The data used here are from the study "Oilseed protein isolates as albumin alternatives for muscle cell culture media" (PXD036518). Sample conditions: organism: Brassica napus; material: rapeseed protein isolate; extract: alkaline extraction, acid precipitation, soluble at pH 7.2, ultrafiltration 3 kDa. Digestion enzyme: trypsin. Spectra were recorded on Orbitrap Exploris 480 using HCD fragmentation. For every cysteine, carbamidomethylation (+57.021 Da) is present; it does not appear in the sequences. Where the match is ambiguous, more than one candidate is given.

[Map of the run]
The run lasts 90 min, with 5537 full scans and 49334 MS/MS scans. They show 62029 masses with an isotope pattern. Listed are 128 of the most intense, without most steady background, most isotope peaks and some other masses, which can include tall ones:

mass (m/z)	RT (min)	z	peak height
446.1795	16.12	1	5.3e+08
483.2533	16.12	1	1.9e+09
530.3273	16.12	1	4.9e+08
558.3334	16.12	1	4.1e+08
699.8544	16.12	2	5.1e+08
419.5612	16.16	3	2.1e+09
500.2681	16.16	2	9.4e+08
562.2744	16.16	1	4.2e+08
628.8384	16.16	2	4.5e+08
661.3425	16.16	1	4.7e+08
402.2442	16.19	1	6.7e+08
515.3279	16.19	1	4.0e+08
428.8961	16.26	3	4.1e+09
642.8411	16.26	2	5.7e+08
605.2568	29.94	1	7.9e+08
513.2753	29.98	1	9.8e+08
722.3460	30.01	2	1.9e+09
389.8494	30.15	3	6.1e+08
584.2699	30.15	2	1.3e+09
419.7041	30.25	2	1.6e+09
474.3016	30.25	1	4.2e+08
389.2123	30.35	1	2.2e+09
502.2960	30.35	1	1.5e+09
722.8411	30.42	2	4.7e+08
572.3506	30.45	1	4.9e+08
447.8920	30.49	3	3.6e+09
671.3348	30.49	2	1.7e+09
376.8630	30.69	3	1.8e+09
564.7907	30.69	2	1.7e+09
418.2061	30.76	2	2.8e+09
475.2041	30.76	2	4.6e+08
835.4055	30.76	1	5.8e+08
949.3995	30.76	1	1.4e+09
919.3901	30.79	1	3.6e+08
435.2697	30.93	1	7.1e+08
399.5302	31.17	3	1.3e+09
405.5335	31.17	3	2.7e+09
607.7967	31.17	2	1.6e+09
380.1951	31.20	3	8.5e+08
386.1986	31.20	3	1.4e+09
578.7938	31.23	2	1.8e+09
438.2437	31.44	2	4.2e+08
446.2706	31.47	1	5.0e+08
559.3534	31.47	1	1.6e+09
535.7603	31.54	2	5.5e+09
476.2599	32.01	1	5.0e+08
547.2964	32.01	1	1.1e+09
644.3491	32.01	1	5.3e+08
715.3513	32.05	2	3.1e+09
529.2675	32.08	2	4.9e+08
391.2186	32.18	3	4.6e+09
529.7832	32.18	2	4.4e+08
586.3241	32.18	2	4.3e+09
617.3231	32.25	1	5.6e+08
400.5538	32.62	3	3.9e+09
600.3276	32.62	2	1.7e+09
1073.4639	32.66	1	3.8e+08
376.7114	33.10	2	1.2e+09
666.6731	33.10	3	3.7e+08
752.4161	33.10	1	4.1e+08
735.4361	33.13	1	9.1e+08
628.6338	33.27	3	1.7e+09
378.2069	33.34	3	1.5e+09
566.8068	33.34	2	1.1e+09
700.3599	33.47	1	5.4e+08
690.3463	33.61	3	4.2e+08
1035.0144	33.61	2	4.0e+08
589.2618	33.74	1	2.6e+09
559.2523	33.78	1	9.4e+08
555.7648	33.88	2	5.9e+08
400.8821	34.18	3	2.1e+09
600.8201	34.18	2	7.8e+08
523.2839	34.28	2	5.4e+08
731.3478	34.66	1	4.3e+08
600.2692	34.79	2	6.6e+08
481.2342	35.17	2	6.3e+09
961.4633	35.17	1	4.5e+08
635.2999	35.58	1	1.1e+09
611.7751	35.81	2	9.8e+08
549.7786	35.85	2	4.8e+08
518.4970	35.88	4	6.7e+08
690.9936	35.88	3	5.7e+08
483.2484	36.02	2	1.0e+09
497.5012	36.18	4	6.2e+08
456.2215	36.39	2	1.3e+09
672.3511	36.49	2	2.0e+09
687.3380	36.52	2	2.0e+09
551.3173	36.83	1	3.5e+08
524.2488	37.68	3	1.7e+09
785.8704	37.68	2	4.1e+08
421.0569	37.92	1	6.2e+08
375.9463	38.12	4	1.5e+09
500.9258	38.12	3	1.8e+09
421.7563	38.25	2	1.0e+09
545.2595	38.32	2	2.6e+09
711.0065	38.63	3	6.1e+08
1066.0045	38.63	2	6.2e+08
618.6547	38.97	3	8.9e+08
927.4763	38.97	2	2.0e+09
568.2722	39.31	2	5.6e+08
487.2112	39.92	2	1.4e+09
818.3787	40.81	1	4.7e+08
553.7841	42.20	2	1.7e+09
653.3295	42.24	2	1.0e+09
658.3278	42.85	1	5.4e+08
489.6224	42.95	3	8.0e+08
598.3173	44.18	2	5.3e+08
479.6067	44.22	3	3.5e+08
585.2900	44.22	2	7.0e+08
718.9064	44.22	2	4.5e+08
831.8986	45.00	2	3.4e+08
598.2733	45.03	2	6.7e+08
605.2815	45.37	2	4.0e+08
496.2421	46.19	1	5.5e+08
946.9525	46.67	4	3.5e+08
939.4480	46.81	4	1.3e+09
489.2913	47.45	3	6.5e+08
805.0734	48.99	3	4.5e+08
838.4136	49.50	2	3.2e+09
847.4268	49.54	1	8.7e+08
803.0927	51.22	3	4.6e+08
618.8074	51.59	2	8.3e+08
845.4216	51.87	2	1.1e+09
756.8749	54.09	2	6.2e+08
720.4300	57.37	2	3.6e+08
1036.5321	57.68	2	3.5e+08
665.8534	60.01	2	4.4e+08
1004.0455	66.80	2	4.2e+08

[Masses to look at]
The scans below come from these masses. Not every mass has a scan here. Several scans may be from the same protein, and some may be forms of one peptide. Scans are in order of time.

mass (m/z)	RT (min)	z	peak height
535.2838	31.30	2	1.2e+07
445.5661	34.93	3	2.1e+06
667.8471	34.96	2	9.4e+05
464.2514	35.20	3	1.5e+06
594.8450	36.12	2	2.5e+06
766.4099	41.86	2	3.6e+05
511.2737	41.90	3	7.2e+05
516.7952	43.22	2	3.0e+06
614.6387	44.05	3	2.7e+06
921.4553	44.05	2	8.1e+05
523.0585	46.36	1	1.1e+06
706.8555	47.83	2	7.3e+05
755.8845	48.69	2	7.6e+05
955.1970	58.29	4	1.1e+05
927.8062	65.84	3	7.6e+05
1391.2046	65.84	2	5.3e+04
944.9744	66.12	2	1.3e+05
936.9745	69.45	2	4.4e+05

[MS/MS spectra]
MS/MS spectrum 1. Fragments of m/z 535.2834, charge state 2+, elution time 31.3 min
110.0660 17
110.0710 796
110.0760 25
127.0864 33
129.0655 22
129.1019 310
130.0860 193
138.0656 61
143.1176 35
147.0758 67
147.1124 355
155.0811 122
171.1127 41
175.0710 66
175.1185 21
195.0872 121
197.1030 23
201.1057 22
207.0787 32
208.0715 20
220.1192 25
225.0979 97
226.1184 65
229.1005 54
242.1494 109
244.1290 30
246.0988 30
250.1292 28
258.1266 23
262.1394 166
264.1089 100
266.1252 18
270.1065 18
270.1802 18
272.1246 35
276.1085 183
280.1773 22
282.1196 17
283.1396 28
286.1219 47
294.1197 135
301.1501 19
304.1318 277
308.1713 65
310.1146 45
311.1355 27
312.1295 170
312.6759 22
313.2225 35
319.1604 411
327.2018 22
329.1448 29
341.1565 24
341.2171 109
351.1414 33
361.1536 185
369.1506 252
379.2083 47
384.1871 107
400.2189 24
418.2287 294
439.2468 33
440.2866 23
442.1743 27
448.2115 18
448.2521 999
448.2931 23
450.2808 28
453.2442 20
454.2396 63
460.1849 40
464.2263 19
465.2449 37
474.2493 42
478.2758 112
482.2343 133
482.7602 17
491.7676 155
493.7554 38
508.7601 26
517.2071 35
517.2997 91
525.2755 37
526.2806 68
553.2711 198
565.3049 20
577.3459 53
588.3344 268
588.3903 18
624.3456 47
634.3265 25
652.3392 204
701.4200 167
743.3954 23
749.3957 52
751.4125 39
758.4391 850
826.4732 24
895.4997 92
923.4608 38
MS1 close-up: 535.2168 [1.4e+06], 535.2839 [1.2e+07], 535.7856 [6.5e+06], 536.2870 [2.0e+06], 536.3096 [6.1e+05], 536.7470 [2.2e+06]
Candidates:
  SSHGIAVVGDK | 0.99
Source protein: Epithiospecifier protein (HID58_091312, A0ABQ7XCJ1)
Labelled peaks: imm H (110.0710), y1-H2O (129.1019), y1-NH3 (130.0860), internal GI-CO (143.1176), a2 (147.0758), y1 (147.1124), internal GI (171.1127), b2 (175.0710), internal HG (195.0872), internal SH-CO (197.1030), internal SH (225.0979), internal GIA (242.1494), y2-H2O (244.1290), y2 (262.1394), internal SHG-H2O (264.1089), internal AVV (270.1802), internal VGD (272.1246), internal SHG (282.1196), b3-H2O (294.1197), y3-H2O (301.1501), internal HGI (308.1713), b3 (312.1295), y3 (319.1604), internal AVVG (327.2018), a4 (341.1565), internal GIAV (341.2171), b4-H2O (351.1414), b4 (369.1506), internal HGIA (379.2083), y4-H2O (400.2189), y4 (418.2287), y9-H2O++ (439.2468), y9++ (448.2521), a5 (454.2396), b5-H2O (464.2263), b5 (482.2343), y10-H2O++ (482.7602), y10++ (491.7676), y5 (517.2997), a6 (525.2755), p-H2O++ (526.2806), b6 (553.2711), y6 (588.3344), a7 (624.3456), b7-H2O (634.3265), b7 (652.3392), y7 (701.4200), b8 (751.4125), y8 (758.4391), y9 (895.4997), b10 (923.4608)

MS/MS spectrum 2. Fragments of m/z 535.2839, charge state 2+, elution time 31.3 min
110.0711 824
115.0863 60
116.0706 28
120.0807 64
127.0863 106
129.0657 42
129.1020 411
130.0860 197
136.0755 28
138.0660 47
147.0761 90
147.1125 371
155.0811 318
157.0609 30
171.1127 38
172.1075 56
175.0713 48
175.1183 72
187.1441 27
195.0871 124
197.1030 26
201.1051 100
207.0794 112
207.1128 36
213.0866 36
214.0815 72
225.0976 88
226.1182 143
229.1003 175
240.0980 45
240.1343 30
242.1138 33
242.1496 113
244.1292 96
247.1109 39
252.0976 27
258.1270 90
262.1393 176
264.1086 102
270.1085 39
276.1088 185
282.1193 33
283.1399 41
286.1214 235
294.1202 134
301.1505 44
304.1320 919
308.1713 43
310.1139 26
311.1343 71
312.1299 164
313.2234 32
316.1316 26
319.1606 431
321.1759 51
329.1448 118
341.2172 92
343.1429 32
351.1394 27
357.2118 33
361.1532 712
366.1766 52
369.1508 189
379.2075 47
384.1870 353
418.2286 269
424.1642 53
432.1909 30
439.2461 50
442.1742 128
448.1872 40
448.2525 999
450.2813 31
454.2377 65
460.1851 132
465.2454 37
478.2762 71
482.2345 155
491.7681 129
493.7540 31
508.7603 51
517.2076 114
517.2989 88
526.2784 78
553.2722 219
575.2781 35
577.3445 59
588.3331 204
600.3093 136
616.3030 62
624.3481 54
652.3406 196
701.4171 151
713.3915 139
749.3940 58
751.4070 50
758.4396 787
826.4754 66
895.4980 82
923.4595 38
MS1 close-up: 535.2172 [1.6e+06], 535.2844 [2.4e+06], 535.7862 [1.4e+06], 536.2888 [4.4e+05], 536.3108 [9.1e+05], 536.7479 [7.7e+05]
The same precursor as scan 1 and at about the same time. Recurring here: scan 1's y4, y5, y6, y7, y8, y9, y9++ and y10++.
Candidates:
  SSHGIAVVGDK | 0.99
Source protein: Epithiospecifier protein (HID58_091312, A0ABQ7XCJ1)
Labelled peaks: imm H (110.0711), y1-H2O (129.1020), y1-NH3 (130.0860), a2 (147.0761), y1 (147.1125), b2-H2O (157.0609), internal GI (171.1127), b2 (175.0713), internal HG (195.0871), internal SH-CO (197.1030), internal SH (225.0976), internal GIA (242.1496), y2-H2O (244.1292), y2 (262.1393), internal SHG-H2O (264.1086), internal SHG (282.1193), b3-H2O (294.1202), y3-H2O (301.1505), internal HGI (308.1713), b3 (312.1299), y3 (319.1606), internal GIAV (341.2172), b4-H2O (351.1394), b4 (369.1508), internal HGIA (379.2075), y4 (418.2286), y9-H2O++ (439.2461), y9++ (448.2525), a5 (454.2377), b5 (482.2345), y10++ (491.7681), y5 (517.2989), p-H2O++ (526.2784), b6 (553.2722), y6 (588.3331), a7 (624.3481), b7 (652.3406), y7 (701.4171), b8 (751.4070), y8 (758.4396), y9 (895.4980), b10 (923.4595)

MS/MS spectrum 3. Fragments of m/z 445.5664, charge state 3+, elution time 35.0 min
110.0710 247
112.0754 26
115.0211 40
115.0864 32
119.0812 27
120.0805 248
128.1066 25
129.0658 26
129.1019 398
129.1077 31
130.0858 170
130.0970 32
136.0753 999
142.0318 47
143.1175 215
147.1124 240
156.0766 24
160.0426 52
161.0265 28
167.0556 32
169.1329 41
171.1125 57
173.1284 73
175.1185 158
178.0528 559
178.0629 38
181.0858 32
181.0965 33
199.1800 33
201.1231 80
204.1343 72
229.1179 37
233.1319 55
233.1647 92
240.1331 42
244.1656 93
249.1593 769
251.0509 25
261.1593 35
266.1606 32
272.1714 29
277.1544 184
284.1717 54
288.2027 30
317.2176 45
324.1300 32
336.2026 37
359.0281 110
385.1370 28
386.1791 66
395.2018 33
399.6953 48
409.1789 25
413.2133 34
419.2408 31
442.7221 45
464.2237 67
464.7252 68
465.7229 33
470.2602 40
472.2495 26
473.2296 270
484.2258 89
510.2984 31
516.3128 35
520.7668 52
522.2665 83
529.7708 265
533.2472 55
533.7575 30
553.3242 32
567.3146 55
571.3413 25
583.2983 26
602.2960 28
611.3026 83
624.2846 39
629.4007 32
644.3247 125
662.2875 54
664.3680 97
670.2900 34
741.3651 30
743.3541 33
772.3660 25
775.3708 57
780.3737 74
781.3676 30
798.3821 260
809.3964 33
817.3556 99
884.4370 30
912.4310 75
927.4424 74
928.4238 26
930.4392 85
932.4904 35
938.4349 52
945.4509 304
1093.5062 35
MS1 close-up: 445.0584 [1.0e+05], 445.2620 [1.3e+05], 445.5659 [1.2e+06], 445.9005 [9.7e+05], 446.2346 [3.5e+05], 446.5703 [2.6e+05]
Candidates:
  LYIFGGRDEHK | 0.99
Source protein: Epithiospecifier protein (HID58_091312, A0ABQ7XCJ1)
Labelled peaks: imm H (110.0710), imm F (120.0805), y1-H2O (129.1019), y1-NH3 (130.0858), imm Y (136.0753), y1 (147.1124), internal IF-CO (233.1647), a2 (249.1593), internal IF (261.1593), y2-H2O (266.1606), b2 (277.1544), y2 (284.1717), internal GGRD (386.1791), y3-H2O (395.2018), y7++ (399.6953), y3 (413.2133), y8-H2O++ (464.2237), y8-H2O++ 13C (464.7252), y8++ (473.2296), y9-H2O++ (520.7668), y9++ (529.7708), y10-H2O++ (602.2960), y10++ (611.3026), y6 (741.3651), y7-H2O (780.3737), y7 (798.3821), y8-H2O (927.4424), y8-NH3 (928.4238), y8 (945.4509)

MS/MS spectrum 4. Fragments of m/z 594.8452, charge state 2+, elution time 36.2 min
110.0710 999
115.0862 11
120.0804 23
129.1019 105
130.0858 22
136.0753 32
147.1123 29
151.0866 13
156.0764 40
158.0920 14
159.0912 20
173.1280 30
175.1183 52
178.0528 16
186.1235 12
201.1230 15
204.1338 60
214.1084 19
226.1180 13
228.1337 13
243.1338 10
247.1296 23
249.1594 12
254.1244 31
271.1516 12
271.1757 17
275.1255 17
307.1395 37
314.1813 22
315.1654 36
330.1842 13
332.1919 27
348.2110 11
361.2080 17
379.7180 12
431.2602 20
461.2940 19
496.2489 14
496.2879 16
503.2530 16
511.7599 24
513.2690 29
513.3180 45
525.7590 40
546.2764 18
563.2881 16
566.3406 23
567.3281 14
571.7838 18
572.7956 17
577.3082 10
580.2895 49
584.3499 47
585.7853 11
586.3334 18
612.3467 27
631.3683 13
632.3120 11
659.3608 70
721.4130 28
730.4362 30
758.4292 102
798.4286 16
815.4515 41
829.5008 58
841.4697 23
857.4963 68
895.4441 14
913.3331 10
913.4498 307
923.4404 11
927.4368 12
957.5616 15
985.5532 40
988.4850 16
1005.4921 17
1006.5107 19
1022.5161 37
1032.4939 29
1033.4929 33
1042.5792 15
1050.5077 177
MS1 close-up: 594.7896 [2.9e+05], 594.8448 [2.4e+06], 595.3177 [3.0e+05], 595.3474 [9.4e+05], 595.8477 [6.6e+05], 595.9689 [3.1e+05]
Candidates:
  RGGAGFLVVQGK | 0.50
  RGGAGFIVVQGK | 0.50
Source protein: Epithiospecifier protein (HID58_091312, A0ABQ7XCJ1)
Labelled peaks (top candidate): imm F (120.0804), y1-H2O (129.1019), y1-NH3 (130.0858), y1 (147.1123), y2-H2O (186.1235), y2 (204.1338), b3-NH3 (254.1244), b3 (271.1516), y3-H2O (314.1813), y3-NH3 (315.1654), b7++ (330.1842), y3 (332.1919), b8++ (379.7180), y4 (431.2602), b6 (546.2764), p-NH3++ (586.3334), a7 (631.3683), b7 (659.3608), a8 (730.4362), b8 (758.4292), a9 (829.5008), b9 (857.4963), a10 (957.5616), b10 (985.5532), b11 (1042.5792)

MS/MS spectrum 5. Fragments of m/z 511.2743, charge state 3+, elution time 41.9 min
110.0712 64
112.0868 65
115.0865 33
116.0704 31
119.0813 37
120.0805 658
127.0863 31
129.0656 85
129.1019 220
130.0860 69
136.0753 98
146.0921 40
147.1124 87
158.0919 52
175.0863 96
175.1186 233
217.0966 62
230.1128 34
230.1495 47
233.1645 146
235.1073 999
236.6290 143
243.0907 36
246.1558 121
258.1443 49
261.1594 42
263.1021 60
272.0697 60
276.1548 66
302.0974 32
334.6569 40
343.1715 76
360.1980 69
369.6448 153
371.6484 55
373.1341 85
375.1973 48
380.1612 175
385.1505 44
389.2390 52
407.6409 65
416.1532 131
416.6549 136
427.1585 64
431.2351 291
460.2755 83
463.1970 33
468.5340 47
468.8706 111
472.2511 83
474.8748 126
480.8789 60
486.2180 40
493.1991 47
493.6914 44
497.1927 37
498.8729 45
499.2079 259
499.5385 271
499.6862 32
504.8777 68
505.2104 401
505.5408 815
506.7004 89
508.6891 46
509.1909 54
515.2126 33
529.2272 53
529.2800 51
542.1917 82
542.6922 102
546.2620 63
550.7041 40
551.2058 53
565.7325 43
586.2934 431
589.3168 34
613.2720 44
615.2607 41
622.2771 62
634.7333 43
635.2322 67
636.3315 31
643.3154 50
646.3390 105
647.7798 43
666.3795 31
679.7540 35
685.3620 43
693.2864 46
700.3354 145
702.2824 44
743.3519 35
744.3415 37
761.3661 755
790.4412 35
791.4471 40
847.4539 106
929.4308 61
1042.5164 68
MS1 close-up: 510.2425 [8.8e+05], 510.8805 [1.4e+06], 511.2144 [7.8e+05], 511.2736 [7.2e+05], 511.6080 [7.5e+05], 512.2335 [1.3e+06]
Candidates:
  FLTKLDEVGGPEAR | 0.99
Source protein: Epithiospecifier protein (HID58_091312, A0ABQ7XCJ1)
Labelled peaks: imm R-NH3 (112.0868), imm F (120.0805), y1-NH3 (158.0919), y1 (175.1186), a2 (233.1645), y4++ (236.6290), y2 (246.1558), b2 (261.1594), y3 (375.1973), y4 (472.2511), y6 (586.2934), y12++ (636.3315), y7 (685.3620), b7 (847.4539), y9 (929.4308), y10 (1042.5164)

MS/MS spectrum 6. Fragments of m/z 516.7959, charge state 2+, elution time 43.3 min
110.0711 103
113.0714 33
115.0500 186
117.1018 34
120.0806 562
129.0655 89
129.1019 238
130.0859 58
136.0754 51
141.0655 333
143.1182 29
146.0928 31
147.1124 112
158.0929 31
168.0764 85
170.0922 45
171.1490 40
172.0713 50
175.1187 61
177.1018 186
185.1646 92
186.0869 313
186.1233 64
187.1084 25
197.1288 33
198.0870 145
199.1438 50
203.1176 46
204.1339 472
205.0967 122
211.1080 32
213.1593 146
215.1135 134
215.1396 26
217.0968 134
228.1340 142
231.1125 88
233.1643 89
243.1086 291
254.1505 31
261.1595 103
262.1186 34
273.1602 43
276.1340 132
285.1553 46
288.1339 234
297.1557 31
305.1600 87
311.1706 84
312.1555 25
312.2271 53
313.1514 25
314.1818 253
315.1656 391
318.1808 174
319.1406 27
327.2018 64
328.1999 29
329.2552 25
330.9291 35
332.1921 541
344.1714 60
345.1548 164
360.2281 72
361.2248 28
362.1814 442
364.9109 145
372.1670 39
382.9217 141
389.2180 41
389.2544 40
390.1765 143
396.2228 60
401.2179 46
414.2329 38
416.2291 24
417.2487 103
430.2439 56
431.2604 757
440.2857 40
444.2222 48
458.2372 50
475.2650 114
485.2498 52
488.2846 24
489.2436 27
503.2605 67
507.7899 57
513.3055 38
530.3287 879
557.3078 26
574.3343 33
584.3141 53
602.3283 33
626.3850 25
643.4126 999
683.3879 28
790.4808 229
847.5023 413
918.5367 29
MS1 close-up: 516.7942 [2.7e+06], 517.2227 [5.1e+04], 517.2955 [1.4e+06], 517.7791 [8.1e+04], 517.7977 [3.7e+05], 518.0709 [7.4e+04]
Candidates:
  GGAGFLVVQGK | 0.50
  GGAGFIVVQGK | 0.50
Source protein: Epithiospecifier protein (HID58_091312, A0ABQ7XCJ1)
Labelled peaks (top candidate): b2 (115.0500), imm F (120.0806), internal GA (129.0655), y1-H2O (129.1019), y1-NH3 (130.0859), y1 (147.1124), a3 (158.0929), b3-H2O (168.0764), internal VV-CO (171.1490), internal GF-CO (177.1018), internal LV-CO (185.1646), b3 (186.0869), y2-H2O (186.1233), y2-NH3 (187.1084), internal VV (199.1438), y2 (204.1339), internal GF (205.0967), internal LV (213.1593), a4 (215.1135), internal VQ (228.1340), internal FL-CO (233.1643), b4 (243.1086), internal FL (261.1595), internal AGF (276.1340), internal VQG (285.1553), internal LVV (312.2271), y3-H2O (314.1818), y3-NH3 (315.1656), internal GFL (318.1808), internal VVQ (327.2018), y3 (332.1921), internal FLV (360.2281), a5 (362.1814), b5-H2O (372.1670), internal AGFL (389.2180), b5 (390.1765), y4-NH3 (414.2329), internal GFLV (417.2487), y4 (431.2604), internal LVVQ (440.2857), a6 (475.2650), b6-H2O (485.2498), y10++ (488.2846), b6 (503.2605), p-H2O++ (507.7899), y5-NH3 (513.3055), y5 (530.3287), a7 (574.3343), b7-H2O (584.3141), b7 (602.3283), y6-NH3 (626.3850), y6 (643.4126), b8-H2O (683.3879), y7 (790.4808), y8 (847.5023), y9 (918.5367)

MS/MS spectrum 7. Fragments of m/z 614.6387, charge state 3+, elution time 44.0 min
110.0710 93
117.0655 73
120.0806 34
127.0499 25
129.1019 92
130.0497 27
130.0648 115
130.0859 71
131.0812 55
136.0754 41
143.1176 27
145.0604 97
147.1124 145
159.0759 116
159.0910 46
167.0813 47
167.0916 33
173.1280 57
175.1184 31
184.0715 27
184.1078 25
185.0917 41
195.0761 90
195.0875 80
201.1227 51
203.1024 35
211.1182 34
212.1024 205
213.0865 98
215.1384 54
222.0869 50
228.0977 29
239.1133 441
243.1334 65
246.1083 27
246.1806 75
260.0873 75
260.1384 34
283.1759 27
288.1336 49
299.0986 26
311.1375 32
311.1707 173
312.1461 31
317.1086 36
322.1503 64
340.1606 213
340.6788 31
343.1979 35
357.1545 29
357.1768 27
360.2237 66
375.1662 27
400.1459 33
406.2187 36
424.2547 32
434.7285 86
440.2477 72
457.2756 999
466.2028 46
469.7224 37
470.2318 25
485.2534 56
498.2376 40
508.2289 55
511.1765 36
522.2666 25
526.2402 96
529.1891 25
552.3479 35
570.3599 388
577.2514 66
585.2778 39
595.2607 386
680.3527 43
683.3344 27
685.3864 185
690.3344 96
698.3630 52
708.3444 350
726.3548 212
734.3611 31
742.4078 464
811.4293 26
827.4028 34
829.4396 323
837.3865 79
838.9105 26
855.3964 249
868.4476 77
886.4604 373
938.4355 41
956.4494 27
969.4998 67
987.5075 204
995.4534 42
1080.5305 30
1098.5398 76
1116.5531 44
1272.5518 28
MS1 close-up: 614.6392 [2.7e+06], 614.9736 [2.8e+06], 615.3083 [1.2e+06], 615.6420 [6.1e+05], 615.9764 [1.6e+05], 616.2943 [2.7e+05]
Candidates:
  THTWSIETGSGDLPNVK | 0.99
Source protein: Epithiospecifier protein (HID58_091312, A0ABQ7XCJ1)
Labelled peaks: imm H (110.0710), internal GS-CO (117.0655), internal GS-H2O (127.0499), y1-H2O (129.1019), y1-NH3 (130.0859), internal TG-CO (131.0812), internal GS (145.0604), y1 (147.1124), internal TG (159.0759), imm W (159.0910), internal SI-CO (173.1280), internal PN-CO (184.1078), internal SI (201.1227), a2 (211.1182), internal PN (212.1024), internal IE-CO (215.1384), internal TGS-H2O (228.0977), b2 (239.1133), internal IE (243.1334), internal TGS (246.1083), y2 (246.1806), internal SGD (260.0873), internal TW-CO (260.1384), internal TW (288.1336), internal PNV (311.1707), internal GSGD (317.1086), b3-H2O (322.1503), b3 (340.1606), y6++ (343.1979), internal TWS-H2O (357.1545), y3 (360.2237), internal TWS (375.1662), y8-H2O++ (406.2187), internal LPNV (424.2547), y9-H2O++ (434.7285), y4-NH3 (440.2477), y4 (457.2756), b8-H2O++ (469.7224), y10-H2O++ (485.2534), b4-H2O (508.2289), b4 (526.2402), y5 (570.3599), b5-H2O (595.2607), y6 (685.3864), a6 (698.3630), b6-H2O (708.3444), b6 (726.3548), y7 (742.4078), y8-H2O (811.4293), a7 (827.4028), y8 (829.4396), b7-H2O (837.3865), b7 (855.3964), y9-H2O (868.4476), y9 (886.4604), b8-H2O (938.4355), b8 (956.4494), y10-H2O (969.4998), y10 (987.5075), b9-H2O (995.4534), y11-H2O (1098.5398), y11 (1116.5531), b12 (1272.5518)

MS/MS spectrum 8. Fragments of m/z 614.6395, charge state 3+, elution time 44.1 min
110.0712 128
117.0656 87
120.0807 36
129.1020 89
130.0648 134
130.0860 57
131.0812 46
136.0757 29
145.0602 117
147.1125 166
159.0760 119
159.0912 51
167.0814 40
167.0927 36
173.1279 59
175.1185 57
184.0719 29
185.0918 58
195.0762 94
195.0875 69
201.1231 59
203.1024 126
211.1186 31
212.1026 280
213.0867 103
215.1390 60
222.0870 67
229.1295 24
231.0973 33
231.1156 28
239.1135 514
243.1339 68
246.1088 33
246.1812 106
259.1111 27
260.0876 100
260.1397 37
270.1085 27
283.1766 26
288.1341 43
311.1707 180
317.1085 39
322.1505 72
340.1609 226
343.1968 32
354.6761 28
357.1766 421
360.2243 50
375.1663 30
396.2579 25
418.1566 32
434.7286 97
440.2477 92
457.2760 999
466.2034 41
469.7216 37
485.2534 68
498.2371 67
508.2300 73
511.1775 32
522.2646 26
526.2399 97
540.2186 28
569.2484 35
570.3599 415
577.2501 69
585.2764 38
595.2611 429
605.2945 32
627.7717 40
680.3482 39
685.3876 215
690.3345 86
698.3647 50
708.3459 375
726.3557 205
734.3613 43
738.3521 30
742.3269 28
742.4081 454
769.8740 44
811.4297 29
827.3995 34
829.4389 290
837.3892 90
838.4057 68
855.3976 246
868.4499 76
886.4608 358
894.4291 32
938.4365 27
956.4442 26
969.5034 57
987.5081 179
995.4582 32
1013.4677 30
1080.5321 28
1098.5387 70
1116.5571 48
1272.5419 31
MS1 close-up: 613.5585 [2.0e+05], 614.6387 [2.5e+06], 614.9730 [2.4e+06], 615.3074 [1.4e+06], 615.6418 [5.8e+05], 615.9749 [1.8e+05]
Same precursor as scan 7 and at about the same time. Recurring here: scan 7's y5, y6, y6++, y7, y8, y9, y10 and y11.
Candidates:
  THTWSIETGSGDLPNVK | 0.99
Source protein: Epithiospecifier protein (HID58_091312, A0ABQ7XCJ1)
Labelled peaks: imm H (110.0712), internal GS-CO (117.0656), y1-H2O (129.1020), y1-NH3 (130.0860), internal TG-CO (131.0812), internal GS (145.0602), y1 (147.1125), internal TG (159.0760), imm W (159.0912), internal SI-CO (173.1279), internal SI (201.1231), internal ET-CO (203.1024), a2 (211.1186), internal PN (212.1026), internal ET-H2O (213.0867), internal IE-CO (215.1390), internal ET (231.0973), b2 (239.1135), internal IE (243.1339), internal TGS (246.1088), y2 (246.1812), internal SGD (260.0876), internal TW-CO (260.1397), internal TW (288.1341), internal PNV (311.1707), internal GSGD (317.1085), b3-H2O (322.1505), b3 (340.1609), y6++ (343.1968), b6-H2O++ (354.6761), y3 (360.2243), internal TWS (375.1663), y9-H2O++ (434.7286), y4-NH3 (440.2477), y4 (457.2760), b8-H2O++ (469.7216), y10-H2O++ (485.2534), b9-H2O++ (498.2371), b4-H2O (508.2300), b4 (526.2399), y5 (570.3599), b5-H2O (595.2611), b12-H2O++ (627.7717), y6 (685.3876), a6 (698.3647), b6-H2O (708.3459), b6 (726.3557), y7 (742.4081), y8-H2O (811.4297), a7 (827.3995), y8 (829.4389), b7-H2O (837.3892), b7 (855.3976), y9-H2O (868.4499), y9 (886.4608), b8-H2O (938.4365), b8 (956.4442), y10-H2O (969.5034), y10 (987.5081), b9-H2O (995.4582), b9 (1013.4677), y11-H2O (1098.5387), y11 (1116.5571), b12 (1272.5419)

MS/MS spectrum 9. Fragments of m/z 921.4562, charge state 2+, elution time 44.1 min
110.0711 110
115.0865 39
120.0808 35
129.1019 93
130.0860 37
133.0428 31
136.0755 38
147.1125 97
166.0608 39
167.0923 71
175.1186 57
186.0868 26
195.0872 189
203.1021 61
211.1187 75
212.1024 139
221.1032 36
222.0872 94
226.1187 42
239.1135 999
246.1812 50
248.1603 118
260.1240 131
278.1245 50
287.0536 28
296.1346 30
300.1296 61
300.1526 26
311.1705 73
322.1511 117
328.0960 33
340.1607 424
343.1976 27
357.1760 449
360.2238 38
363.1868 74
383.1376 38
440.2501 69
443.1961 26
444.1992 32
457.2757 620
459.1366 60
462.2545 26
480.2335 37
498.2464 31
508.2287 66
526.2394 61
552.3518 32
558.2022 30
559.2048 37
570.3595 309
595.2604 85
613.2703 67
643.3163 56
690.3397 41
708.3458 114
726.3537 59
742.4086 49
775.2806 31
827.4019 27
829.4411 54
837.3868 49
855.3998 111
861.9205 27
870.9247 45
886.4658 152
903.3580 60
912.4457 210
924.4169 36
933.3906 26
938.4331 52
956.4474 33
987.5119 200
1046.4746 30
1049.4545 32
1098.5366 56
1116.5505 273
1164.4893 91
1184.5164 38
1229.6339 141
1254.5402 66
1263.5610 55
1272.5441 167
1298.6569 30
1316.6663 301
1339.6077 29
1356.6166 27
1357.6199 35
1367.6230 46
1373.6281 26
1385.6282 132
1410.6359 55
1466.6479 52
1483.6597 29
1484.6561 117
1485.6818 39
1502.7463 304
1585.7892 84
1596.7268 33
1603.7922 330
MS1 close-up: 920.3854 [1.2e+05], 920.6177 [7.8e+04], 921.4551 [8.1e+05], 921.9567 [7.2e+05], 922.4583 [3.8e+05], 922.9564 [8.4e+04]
The same neutral mass as scan 8, in a different charge state and at about the same time. Recurring here: that scan's y3, y4, y5, y7, y8, y9, y10 and y11.
Candidates:
  THTWSIETGSGDLPNVK | 0.99
Source protein: Epithiospecifier protein (HID58_091312, A0ABQ7XCJ1)
Labelled peaks: imm H (110.0711), y1-H2O (129.1019), y1-NH3 (130.0860), y1 (147.1125), a2 (211.1187), internal PN (212.1024), b2-H2O (221.1032), b2 (239.1135), y2 (246.1812), internal PNV (311.1705), b3-H2O (322.1511), b3 (340.1607), y3-NH3 (343.1976), y3 (360.2238), y4-NH3 (440.2501), y4 (457.2757), a4 (498.2464), b4-H2O (508.2287), b4 (526.2394), y5 (570.3595), b5-H2O (595.2604), b5 (613.2703), b6-H2O (708.3458), b6 (726.3537), y7 (742.4086), a7 (827.4019), y8 (829.4411), b7-H2O (837.3868), b7 (855.3998), y16-H2O++ (861.9205), y16++ (870.9247), y9 (886.4658), p-H2O++ (912.4457), b8-H2O (938.4331), b8 (956.4474), y10 (987.5119), y11-H2O (1098.5366), y11 (1116.5505), y12 (1229.6339), b12-H2O (1254.5402), b12 (1272.5441), y13-H2O (1298.6569), y13 (1316.6663), b13-H2O (1367.6230), b13 (1385.6282), y14 (1502.7463), y15-H2O (1585.7892), b15 (1596.7268), y15 (1603.7922)

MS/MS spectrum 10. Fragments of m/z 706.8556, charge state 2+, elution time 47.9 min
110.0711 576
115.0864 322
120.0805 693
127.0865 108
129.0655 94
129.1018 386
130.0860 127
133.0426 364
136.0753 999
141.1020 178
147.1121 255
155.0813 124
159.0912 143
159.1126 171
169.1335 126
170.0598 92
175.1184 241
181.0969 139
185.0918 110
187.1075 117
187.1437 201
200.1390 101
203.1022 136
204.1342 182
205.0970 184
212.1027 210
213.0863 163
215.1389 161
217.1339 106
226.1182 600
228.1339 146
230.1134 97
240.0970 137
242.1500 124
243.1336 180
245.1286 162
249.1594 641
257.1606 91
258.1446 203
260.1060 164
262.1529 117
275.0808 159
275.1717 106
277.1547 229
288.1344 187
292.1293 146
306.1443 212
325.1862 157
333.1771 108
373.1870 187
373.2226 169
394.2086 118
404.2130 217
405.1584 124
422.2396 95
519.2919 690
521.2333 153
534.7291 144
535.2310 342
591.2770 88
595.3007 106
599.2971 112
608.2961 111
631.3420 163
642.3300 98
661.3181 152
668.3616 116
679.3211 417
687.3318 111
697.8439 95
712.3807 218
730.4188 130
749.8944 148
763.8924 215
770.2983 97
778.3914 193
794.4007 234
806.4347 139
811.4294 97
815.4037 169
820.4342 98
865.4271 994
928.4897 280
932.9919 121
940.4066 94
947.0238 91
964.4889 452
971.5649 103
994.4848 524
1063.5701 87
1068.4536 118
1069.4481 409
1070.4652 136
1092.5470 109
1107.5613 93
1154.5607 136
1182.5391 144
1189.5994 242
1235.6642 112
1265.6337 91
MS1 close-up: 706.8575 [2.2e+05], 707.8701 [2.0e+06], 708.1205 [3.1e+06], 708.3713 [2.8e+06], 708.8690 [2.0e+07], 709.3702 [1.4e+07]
Candidates:
  FGTIEAYNIAEGK | 0.99
Source protein: Epithiospecifier protein (HID58_091312, A0ABQ7XCJ1)
Labelled peaks: imm F (120.0805), y1-H2O (129.1018), y1-NH3 (130.0860), imm Y (136.0753), y1 (147.1121), y2-NH3 (187.1075), y2 (204.1342), b2 (205.0970), b3-H2O (288.1344), b3 (306.1443), y3 (333.1771), y4 (404.2130), y6 (631.3420), p-H2O++ (697.8439), y7 (794.4007), y8 (865.4271), y9 (994.4848), y10 (1107.5613), y12 (1265.6337)

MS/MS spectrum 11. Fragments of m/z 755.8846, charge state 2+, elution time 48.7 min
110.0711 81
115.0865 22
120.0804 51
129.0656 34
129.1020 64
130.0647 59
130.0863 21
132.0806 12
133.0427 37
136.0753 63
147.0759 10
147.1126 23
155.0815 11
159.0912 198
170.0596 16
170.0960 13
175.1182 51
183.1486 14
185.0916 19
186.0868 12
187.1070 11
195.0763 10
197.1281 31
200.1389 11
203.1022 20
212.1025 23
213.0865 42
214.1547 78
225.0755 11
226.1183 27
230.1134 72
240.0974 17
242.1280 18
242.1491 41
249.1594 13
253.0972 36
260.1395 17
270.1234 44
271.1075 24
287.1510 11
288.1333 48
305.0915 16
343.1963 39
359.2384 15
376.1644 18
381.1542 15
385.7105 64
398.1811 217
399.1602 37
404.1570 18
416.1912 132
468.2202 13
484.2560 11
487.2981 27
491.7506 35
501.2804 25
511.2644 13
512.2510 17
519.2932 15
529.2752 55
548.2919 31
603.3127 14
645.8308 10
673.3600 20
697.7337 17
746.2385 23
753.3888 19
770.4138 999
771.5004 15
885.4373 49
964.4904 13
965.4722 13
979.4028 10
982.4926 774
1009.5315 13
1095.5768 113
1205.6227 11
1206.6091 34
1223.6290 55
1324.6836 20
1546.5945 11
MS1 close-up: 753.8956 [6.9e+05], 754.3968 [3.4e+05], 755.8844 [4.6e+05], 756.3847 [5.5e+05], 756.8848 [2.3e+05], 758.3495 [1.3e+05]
Candidates:
  WTQLPDPGEQLAR | 0.99
Source protein: a variant or close relative of Epithiospecifier protein (HID58_091312, A0ABQ7XCJ1)
Labelled peaks: internal PG (155.0815), imm W (159.0912), y1 (175.1182), internal PD-CO (185.0916), internal TQ-H2O (212.1025), internal PD (213.0865), internal QL-CO (214.1547), internal TQ (230.1134), internal QL (242.1491), a2 (260.1395), b2-H2O (270.1234), b2 (288.1333), internal TQL (343.1963), y3 (359.2384), y7++ (385.7105), b3-H2O (398.1811), b3 (416.1912), y4 (487.2981), y9++ (491.7506), a4 (501.2804), b4-H2O (511.2644), b4-NH3 (512.2510), b4 (529.2752), y10++ (548.2919), y11-H2O++ (603.3127), y6 (673.3600), y7-NH3 (753.3888), y7 (770.4138), y8 (885.4373), y9-H2O (964.4904), y9-NH3 (965.4722), y9 (982.4926), y10 (1095.5768), y11-H2O (1205.6227), y11-NH3 (1206.6091), y11 (1223.6290), y12 (1324.6836)

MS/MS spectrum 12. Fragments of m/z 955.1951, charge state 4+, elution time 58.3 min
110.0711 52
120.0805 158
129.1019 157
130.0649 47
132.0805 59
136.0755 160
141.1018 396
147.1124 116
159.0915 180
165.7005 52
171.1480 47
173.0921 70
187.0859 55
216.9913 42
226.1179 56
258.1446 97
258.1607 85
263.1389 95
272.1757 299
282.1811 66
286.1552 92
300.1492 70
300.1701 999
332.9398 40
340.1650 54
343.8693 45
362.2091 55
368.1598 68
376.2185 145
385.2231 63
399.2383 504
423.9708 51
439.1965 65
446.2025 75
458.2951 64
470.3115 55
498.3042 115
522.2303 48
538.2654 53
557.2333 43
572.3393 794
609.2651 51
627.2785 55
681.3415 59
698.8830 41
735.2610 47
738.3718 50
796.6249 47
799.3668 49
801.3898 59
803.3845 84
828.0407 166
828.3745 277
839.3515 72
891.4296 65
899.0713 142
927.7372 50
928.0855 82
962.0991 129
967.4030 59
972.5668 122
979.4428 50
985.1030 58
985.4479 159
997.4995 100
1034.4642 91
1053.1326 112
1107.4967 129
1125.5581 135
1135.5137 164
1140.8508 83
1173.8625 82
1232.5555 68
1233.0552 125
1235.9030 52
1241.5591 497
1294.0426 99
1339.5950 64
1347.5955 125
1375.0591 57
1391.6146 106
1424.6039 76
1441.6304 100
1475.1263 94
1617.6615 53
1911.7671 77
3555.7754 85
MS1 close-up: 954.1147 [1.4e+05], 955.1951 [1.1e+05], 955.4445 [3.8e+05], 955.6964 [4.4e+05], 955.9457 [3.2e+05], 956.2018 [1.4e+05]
Candidates:
  IWVVYGFATSPDPN[Deamidated]GKNDYESDHVQFYDPVTQK | 0.85
  IWVVYGFATSPDPNGKN[Deamidated]DYESDHVQFYDPVTQK | 0.05
Source protein: Epithiospecifier protein (HID58_091312, A0ABQ7XCJ1)
Labelled peaks (top candidate): imm H (110.0711), imm F (120.0805), y1-H2O (129.1019), imm Y (136.0755), y1 (147.1124), imm W (159.0915), internal AT (173.0921), y2-NH3 (258.1446), internal WV-CO (258.1607), internal VY (263.1389), a2 (272.1757), internal WV (286.1552), b2 (300.1701), internal VVY (362.2091), internal YGF (368.1598), y3 (376.2185), internal WVV (385.2231), b3 (399.2383), internal QFY (439.1965), a4 (470.3115), b4 (498.3042), internal VQFY (538.2654), y5 (572.3393), y11++ (681.3415), y21+++ (828.0407), y21+++ 13C (828.3745), y24+++ (927.7372), y26+++ (985.1030), y8 (997.4995), y17-NH3++ (1034.4642), y28+++ (1053.1326), y29+++ (1107.4967), y9 (1125.5581), y19++ (1135.5137), y21-H2O++ (1232.5555), y21-NH3++ (1233.0552), y21++ (1241.5591), y23++ (1347.5955), y25++ (1441.6304)

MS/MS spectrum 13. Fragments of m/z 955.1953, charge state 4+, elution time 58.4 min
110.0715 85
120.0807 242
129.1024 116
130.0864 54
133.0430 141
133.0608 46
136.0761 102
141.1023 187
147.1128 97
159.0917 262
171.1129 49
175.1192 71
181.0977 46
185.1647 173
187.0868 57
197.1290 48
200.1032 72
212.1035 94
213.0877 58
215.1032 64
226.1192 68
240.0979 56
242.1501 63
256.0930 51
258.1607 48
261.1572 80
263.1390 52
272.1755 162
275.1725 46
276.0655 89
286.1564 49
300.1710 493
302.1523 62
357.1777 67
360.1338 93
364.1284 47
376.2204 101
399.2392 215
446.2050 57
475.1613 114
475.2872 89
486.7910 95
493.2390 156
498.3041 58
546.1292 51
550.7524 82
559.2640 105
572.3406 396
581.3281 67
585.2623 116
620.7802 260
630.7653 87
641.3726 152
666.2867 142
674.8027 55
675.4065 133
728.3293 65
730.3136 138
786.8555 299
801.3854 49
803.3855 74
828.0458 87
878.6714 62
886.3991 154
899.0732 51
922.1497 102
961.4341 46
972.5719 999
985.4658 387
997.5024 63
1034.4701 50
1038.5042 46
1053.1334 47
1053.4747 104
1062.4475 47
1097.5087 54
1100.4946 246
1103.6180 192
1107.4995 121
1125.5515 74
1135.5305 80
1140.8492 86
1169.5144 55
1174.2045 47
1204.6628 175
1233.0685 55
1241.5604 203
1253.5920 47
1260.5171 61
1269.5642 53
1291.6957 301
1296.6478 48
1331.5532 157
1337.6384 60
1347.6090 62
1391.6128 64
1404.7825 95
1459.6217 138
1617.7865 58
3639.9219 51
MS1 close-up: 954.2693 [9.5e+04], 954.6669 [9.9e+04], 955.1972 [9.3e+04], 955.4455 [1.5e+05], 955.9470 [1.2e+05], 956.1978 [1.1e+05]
Same precursor as scan 12 and at about the same time. The peaks in common include that scan's y8, y9, y19++, y21++, y21+++, y23++, y28+++ and y29+++.
Candidates:
  IWVVYGFATSPDPN[Deamidated]GKNDYESDHVQFYDPVTQK | 0.70
  IWVVYGFATSPDPNGKN[Deamidated]DYESDHVQFYDPVTQK | 0.10
Source protein: Epithiospecifier protein (HID58_091312, A0ABQ7XCJ1), if the peptide is right
Labelled peaks (top candidate): imm H (110.0715), imm F (120.0807), y1-H2O (129.1024), y1-NH3 (130.0864), imm Y (136.0761), y1 (147.1128), imm W (159.0917), a2 (272.1755), y2 (275.1725), b2 (300.1710), internal ATSP (357.1777), y3 (376.2204), b3 (399.2392), y4 (475.2872), b4 (498.3041), y5 (572.3406), y21+++ (828.0458), y25+++ (961.4341), y8 (997.5024), y28+++ (1053.1334), y28+++ 13C (1053.4747), y29+++ (1107.4995), y9 (1125.5515), y19++ (1135.5305), y21-NH3++ (1233.0685), y21++ (1241.5604), y23++ (1347.6090)

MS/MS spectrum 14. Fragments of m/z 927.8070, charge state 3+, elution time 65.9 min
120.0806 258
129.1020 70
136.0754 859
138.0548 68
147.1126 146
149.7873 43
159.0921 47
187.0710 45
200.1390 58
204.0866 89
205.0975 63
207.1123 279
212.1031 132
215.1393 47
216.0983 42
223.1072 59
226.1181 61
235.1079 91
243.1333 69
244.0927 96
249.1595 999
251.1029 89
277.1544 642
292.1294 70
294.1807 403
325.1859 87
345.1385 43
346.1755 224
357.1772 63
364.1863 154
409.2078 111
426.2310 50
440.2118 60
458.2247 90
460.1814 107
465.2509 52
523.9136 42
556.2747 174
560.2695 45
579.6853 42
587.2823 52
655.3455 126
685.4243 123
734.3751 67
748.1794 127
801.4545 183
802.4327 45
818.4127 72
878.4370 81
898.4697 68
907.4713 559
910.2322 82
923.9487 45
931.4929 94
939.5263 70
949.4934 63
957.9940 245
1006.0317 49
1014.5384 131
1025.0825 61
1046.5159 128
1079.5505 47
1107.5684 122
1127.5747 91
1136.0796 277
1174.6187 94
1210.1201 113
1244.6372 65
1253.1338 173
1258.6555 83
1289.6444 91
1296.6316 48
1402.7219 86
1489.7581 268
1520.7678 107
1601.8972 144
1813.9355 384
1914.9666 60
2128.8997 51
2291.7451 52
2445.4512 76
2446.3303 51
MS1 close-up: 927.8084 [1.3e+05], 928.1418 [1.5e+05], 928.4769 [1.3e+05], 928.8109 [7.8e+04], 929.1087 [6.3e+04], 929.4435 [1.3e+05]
Candidates:
  LYSFGGELTPNISIDKDLYVFDFK | 0.99
Source protein: Epithiospecifier protein (HID58_091312, A0ABQ7XCJ1)
Labelled peaks: imm F (120.0806), y1-H2O (129.1020), imm Y (136.0754), y1 (147.1126), internal GE (187.0710), internal FG (205.0975), internal SF-CO (207.1123), internal PN (212.1031), internal LT (215.1393), internal YS-CO (223.1072), internal SF (235.1079), internal EL (243.1333), internal GGE (244.0927), a2 (249.1595), internal YS (251.1029), b2 (277.1544), internal SFG (292.1294), y2 (294.1807), internal PNI (325.1859), b3-H2O (346.1755), internal GGEL (357.1772), b3 (364.1863), y3 (409.2078), internal LTPN (426.2310), y4 (556.2747), y5 (655.3455), y6 (818.4127), y15-H2O++ (898.4697), y15++ (907.4713), y7 (931.4929), y16++ (957.9940), y17-NH3++ (1006.0317), y17++ (1014.5384), y8 (1046.5159), y19++ (1107.5684), y20-NH3++ (1127.5747), y20++ (1136.0796), y9 (1174.6187), y22++ (1253.1338), y10 (1289.6444), y11 (1402.7219), y12 (1489.7581), y15 (1813.9355), y16 (1914.9666)

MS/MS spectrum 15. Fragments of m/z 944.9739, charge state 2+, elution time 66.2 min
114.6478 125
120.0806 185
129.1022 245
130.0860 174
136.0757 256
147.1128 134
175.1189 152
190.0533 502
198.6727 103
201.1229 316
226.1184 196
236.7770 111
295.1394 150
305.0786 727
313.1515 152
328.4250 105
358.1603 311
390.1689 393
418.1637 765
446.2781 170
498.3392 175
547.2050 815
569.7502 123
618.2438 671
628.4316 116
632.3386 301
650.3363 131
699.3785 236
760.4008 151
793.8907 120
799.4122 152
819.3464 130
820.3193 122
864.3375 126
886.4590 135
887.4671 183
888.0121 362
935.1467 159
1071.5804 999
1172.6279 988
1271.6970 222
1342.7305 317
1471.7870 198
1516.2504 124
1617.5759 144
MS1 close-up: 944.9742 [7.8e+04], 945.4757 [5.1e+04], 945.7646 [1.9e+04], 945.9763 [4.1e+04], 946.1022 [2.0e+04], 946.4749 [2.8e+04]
Candidates:
  [Acetyl]-M[Oxidation]DIEAVTPTLQGEWIK | 0.99
Source protein: Epithiospecifier protein (HID58_091312, A0ABQ7XCJ1)
Labelled peaks: y1-H2O (129.1022), y1-NH3 (130.0860), y1 (147.1128), b1 (190.0533), internal VT (201.1229), b2 (305.0786), internal DIE (358.1603), a3 (390.1689), b3 (418.1637), y3 (446.2781), b4 (547.2050), b5 (618.2438), y5 (632.3386), y6 (760.4008), y9 (1071.5804), y10 (1172.6279), y11 (1271.6970), y12 (1342.7305), y13 (1471.7870)

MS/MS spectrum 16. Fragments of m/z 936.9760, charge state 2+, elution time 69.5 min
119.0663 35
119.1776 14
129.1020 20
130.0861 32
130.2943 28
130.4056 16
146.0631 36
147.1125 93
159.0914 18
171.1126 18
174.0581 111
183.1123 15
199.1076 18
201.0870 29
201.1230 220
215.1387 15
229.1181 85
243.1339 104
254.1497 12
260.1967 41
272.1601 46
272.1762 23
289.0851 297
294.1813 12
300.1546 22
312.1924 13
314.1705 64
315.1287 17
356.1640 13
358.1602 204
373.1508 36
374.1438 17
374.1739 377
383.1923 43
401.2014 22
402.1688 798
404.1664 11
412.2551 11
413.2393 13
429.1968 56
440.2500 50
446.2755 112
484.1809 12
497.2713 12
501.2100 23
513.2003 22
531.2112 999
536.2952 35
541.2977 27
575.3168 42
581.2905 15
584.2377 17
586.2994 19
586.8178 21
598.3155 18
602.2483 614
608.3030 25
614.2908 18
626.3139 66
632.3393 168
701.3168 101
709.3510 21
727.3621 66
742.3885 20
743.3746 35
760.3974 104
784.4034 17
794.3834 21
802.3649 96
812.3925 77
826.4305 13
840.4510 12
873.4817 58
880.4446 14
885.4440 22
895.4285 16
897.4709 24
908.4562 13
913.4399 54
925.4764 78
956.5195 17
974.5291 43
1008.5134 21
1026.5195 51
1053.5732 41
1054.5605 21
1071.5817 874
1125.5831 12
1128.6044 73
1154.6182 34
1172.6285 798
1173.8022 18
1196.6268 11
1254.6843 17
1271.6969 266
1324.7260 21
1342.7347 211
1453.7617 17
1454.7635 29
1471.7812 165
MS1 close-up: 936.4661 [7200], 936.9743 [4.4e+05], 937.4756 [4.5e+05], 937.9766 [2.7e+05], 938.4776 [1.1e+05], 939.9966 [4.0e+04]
Relative to scan 15, the neutral mass is about 16.00 Da lighter. Shared peaks include scan 15's y3, y5, y6, y9, y10, y11, y12 and y13. Moved by the same mass: that scan's b1 to 174.0581, b2 to 289.0851, b3 to 402.1688, b4 to 531.2112, b5 to 602.2483.
Candidates:
  [Acetyl]-MDIEAVTPTLQGEWIK | 0.99
Source protein: Epithiospecifier protein (HID58_091312, A0ABQ7XCJ1)
Labelled peaks: y1-H2O (129.1020), y1-NH3 (130.0861), a1 (146.0631), y1 (147.1125), imm W (159.0914), internal AV (171.1126), b1 (174.0581), internal VT-H2O (183.1123), internal TP (199.1076), internal EA (201.0870), internal VT (201.1230), internal TL (215.1387), internal DI (229.1181), internal IE (243.1339), internal AVT-H2O (254.1497), y2 (260.1967), internal AVT (272.1601), b2 (289.0851), internal PTL-H2O (294.1813), internal EAV (300.1546), internal PTL (312.1924), internal IEA (314.1705), internal QGE (315.1287), internal DIE (358.1602), internal GEW (373.1508), a3 (374.1739), internal EAVT (401.2014), b3 (402.1688), internal IEAV (413.2393), internal DIEA (429.1968), internal PTLQ (440.2500), y3 (446.2755), internal PTLQG (497.2713), internal QGEW (501.2100), b4-H2O (513.2003), b4 (531.2112), y9++ (536.2952), y4 (575.3168), b5-H2O (584.2377), y10++ (586.8178), b5 (602.2483), internal PTLQGE (626.3139), y5 (632.3393), b6 (701.3168), y6-H2O (742.3885), y6-NH3 (743.3746), y6 (760.3974), b7 (802.3649), y7 (873.4817), y8-H2O (956.5195), y8 (974.5291), y9-H2O (1053.5732), y9-NH3 (1054.5605), y9 (1071.5817), y10-H2O (1154.6182), y10 (1172.6285), y11 (1271.6969), y12-H2O (1324.7260), y12 (1342.7347), y13-H2O (1453.7617), y13-NH3 (1454.7635), y13 (1471.7812)

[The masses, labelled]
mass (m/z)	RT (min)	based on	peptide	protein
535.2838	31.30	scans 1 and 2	SSHGIAVVGDK	Epithiospecifier protein (A0ABQ7XCJ1)
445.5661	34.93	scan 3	LYIFGGRDEHK	Epithiospecifier protein (A0ABQ7XCJ1)
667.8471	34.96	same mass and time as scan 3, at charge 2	LYIFGGRDEHK	Epithiospecifier protein (A0ABQ7XCJ1)
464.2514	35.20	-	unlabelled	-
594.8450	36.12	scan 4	RGGAGFLVVQGK (I or L uncertain)	Epithiospecifier protein (A0ABQ7XCJ1)
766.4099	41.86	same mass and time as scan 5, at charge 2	FLTKLDEVGGPEAR	Epithiospecifier protein (A0ABQ7XCJ1)
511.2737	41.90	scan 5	FLTKLDEVGGPEAR	Epithiospecifier protein (A0ABQ7XCJ1)
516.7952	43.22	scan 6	GGAGFLVVQGK (I or L uncertain)	Epithiospecifier protein (A0ABQ7XCJ1)
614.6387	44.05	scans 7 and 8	THTWSIETGSGDLPNVK	Epithiospecifier protein (A0ABQ7XCJ1)
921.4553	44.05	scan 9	THTWSIETGSGDLPNVK	Epithiospecifier protein (A0ABQ7XCJ1)
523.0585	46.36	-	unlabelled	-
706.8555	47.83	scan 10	FGTIEAYNIAEGK	Epithiospecifier protein (A0ABQ7XCJ1)
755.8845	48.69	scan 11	WTQLPDPGEQLAR	a variant or close relative of Epithiospecifier protein (A0ABQ7XCJ1)
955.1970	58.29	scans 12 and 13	IWVVYGFATSPDPN[Deamidated]GKNDYESDHVQFYDPVTQK (site uncertain)	Epithiospecifier protein (A0ABQ7XCJ1)
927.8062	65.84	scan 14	LYSFGGELTPNISIDKDLYVFDFK	Epithiospecifier protein (A0ABQ7XCJ1)
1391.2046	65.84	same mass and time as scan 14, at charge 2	LYSFGGELTPNISIDKDLYVFDFK	Epithiospecifier protein (A0ABQ7XCJ1)
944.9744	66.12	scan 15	[Acetyl]-M[Oxidation]DIEAVTPTLQGEWIK	Epithiospecifier protein (A0ABQ7XCJ1)
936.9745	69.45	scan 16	[Acetyl]-MDIEAVTPTLQGEWIK	Epithiospecifier protein (A0ABQ7XCJ1)

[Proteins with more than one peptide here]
- Scans 1, 2, 3, 4, 5, 6, 7, 8, 9, 10, 11, 12, 14, 15 and 16: 11 peptides of Epithiospecifier protein (HID58_091312, A0ABQ7XCJ1) or of its close relatives. Scan 13 may belong here too.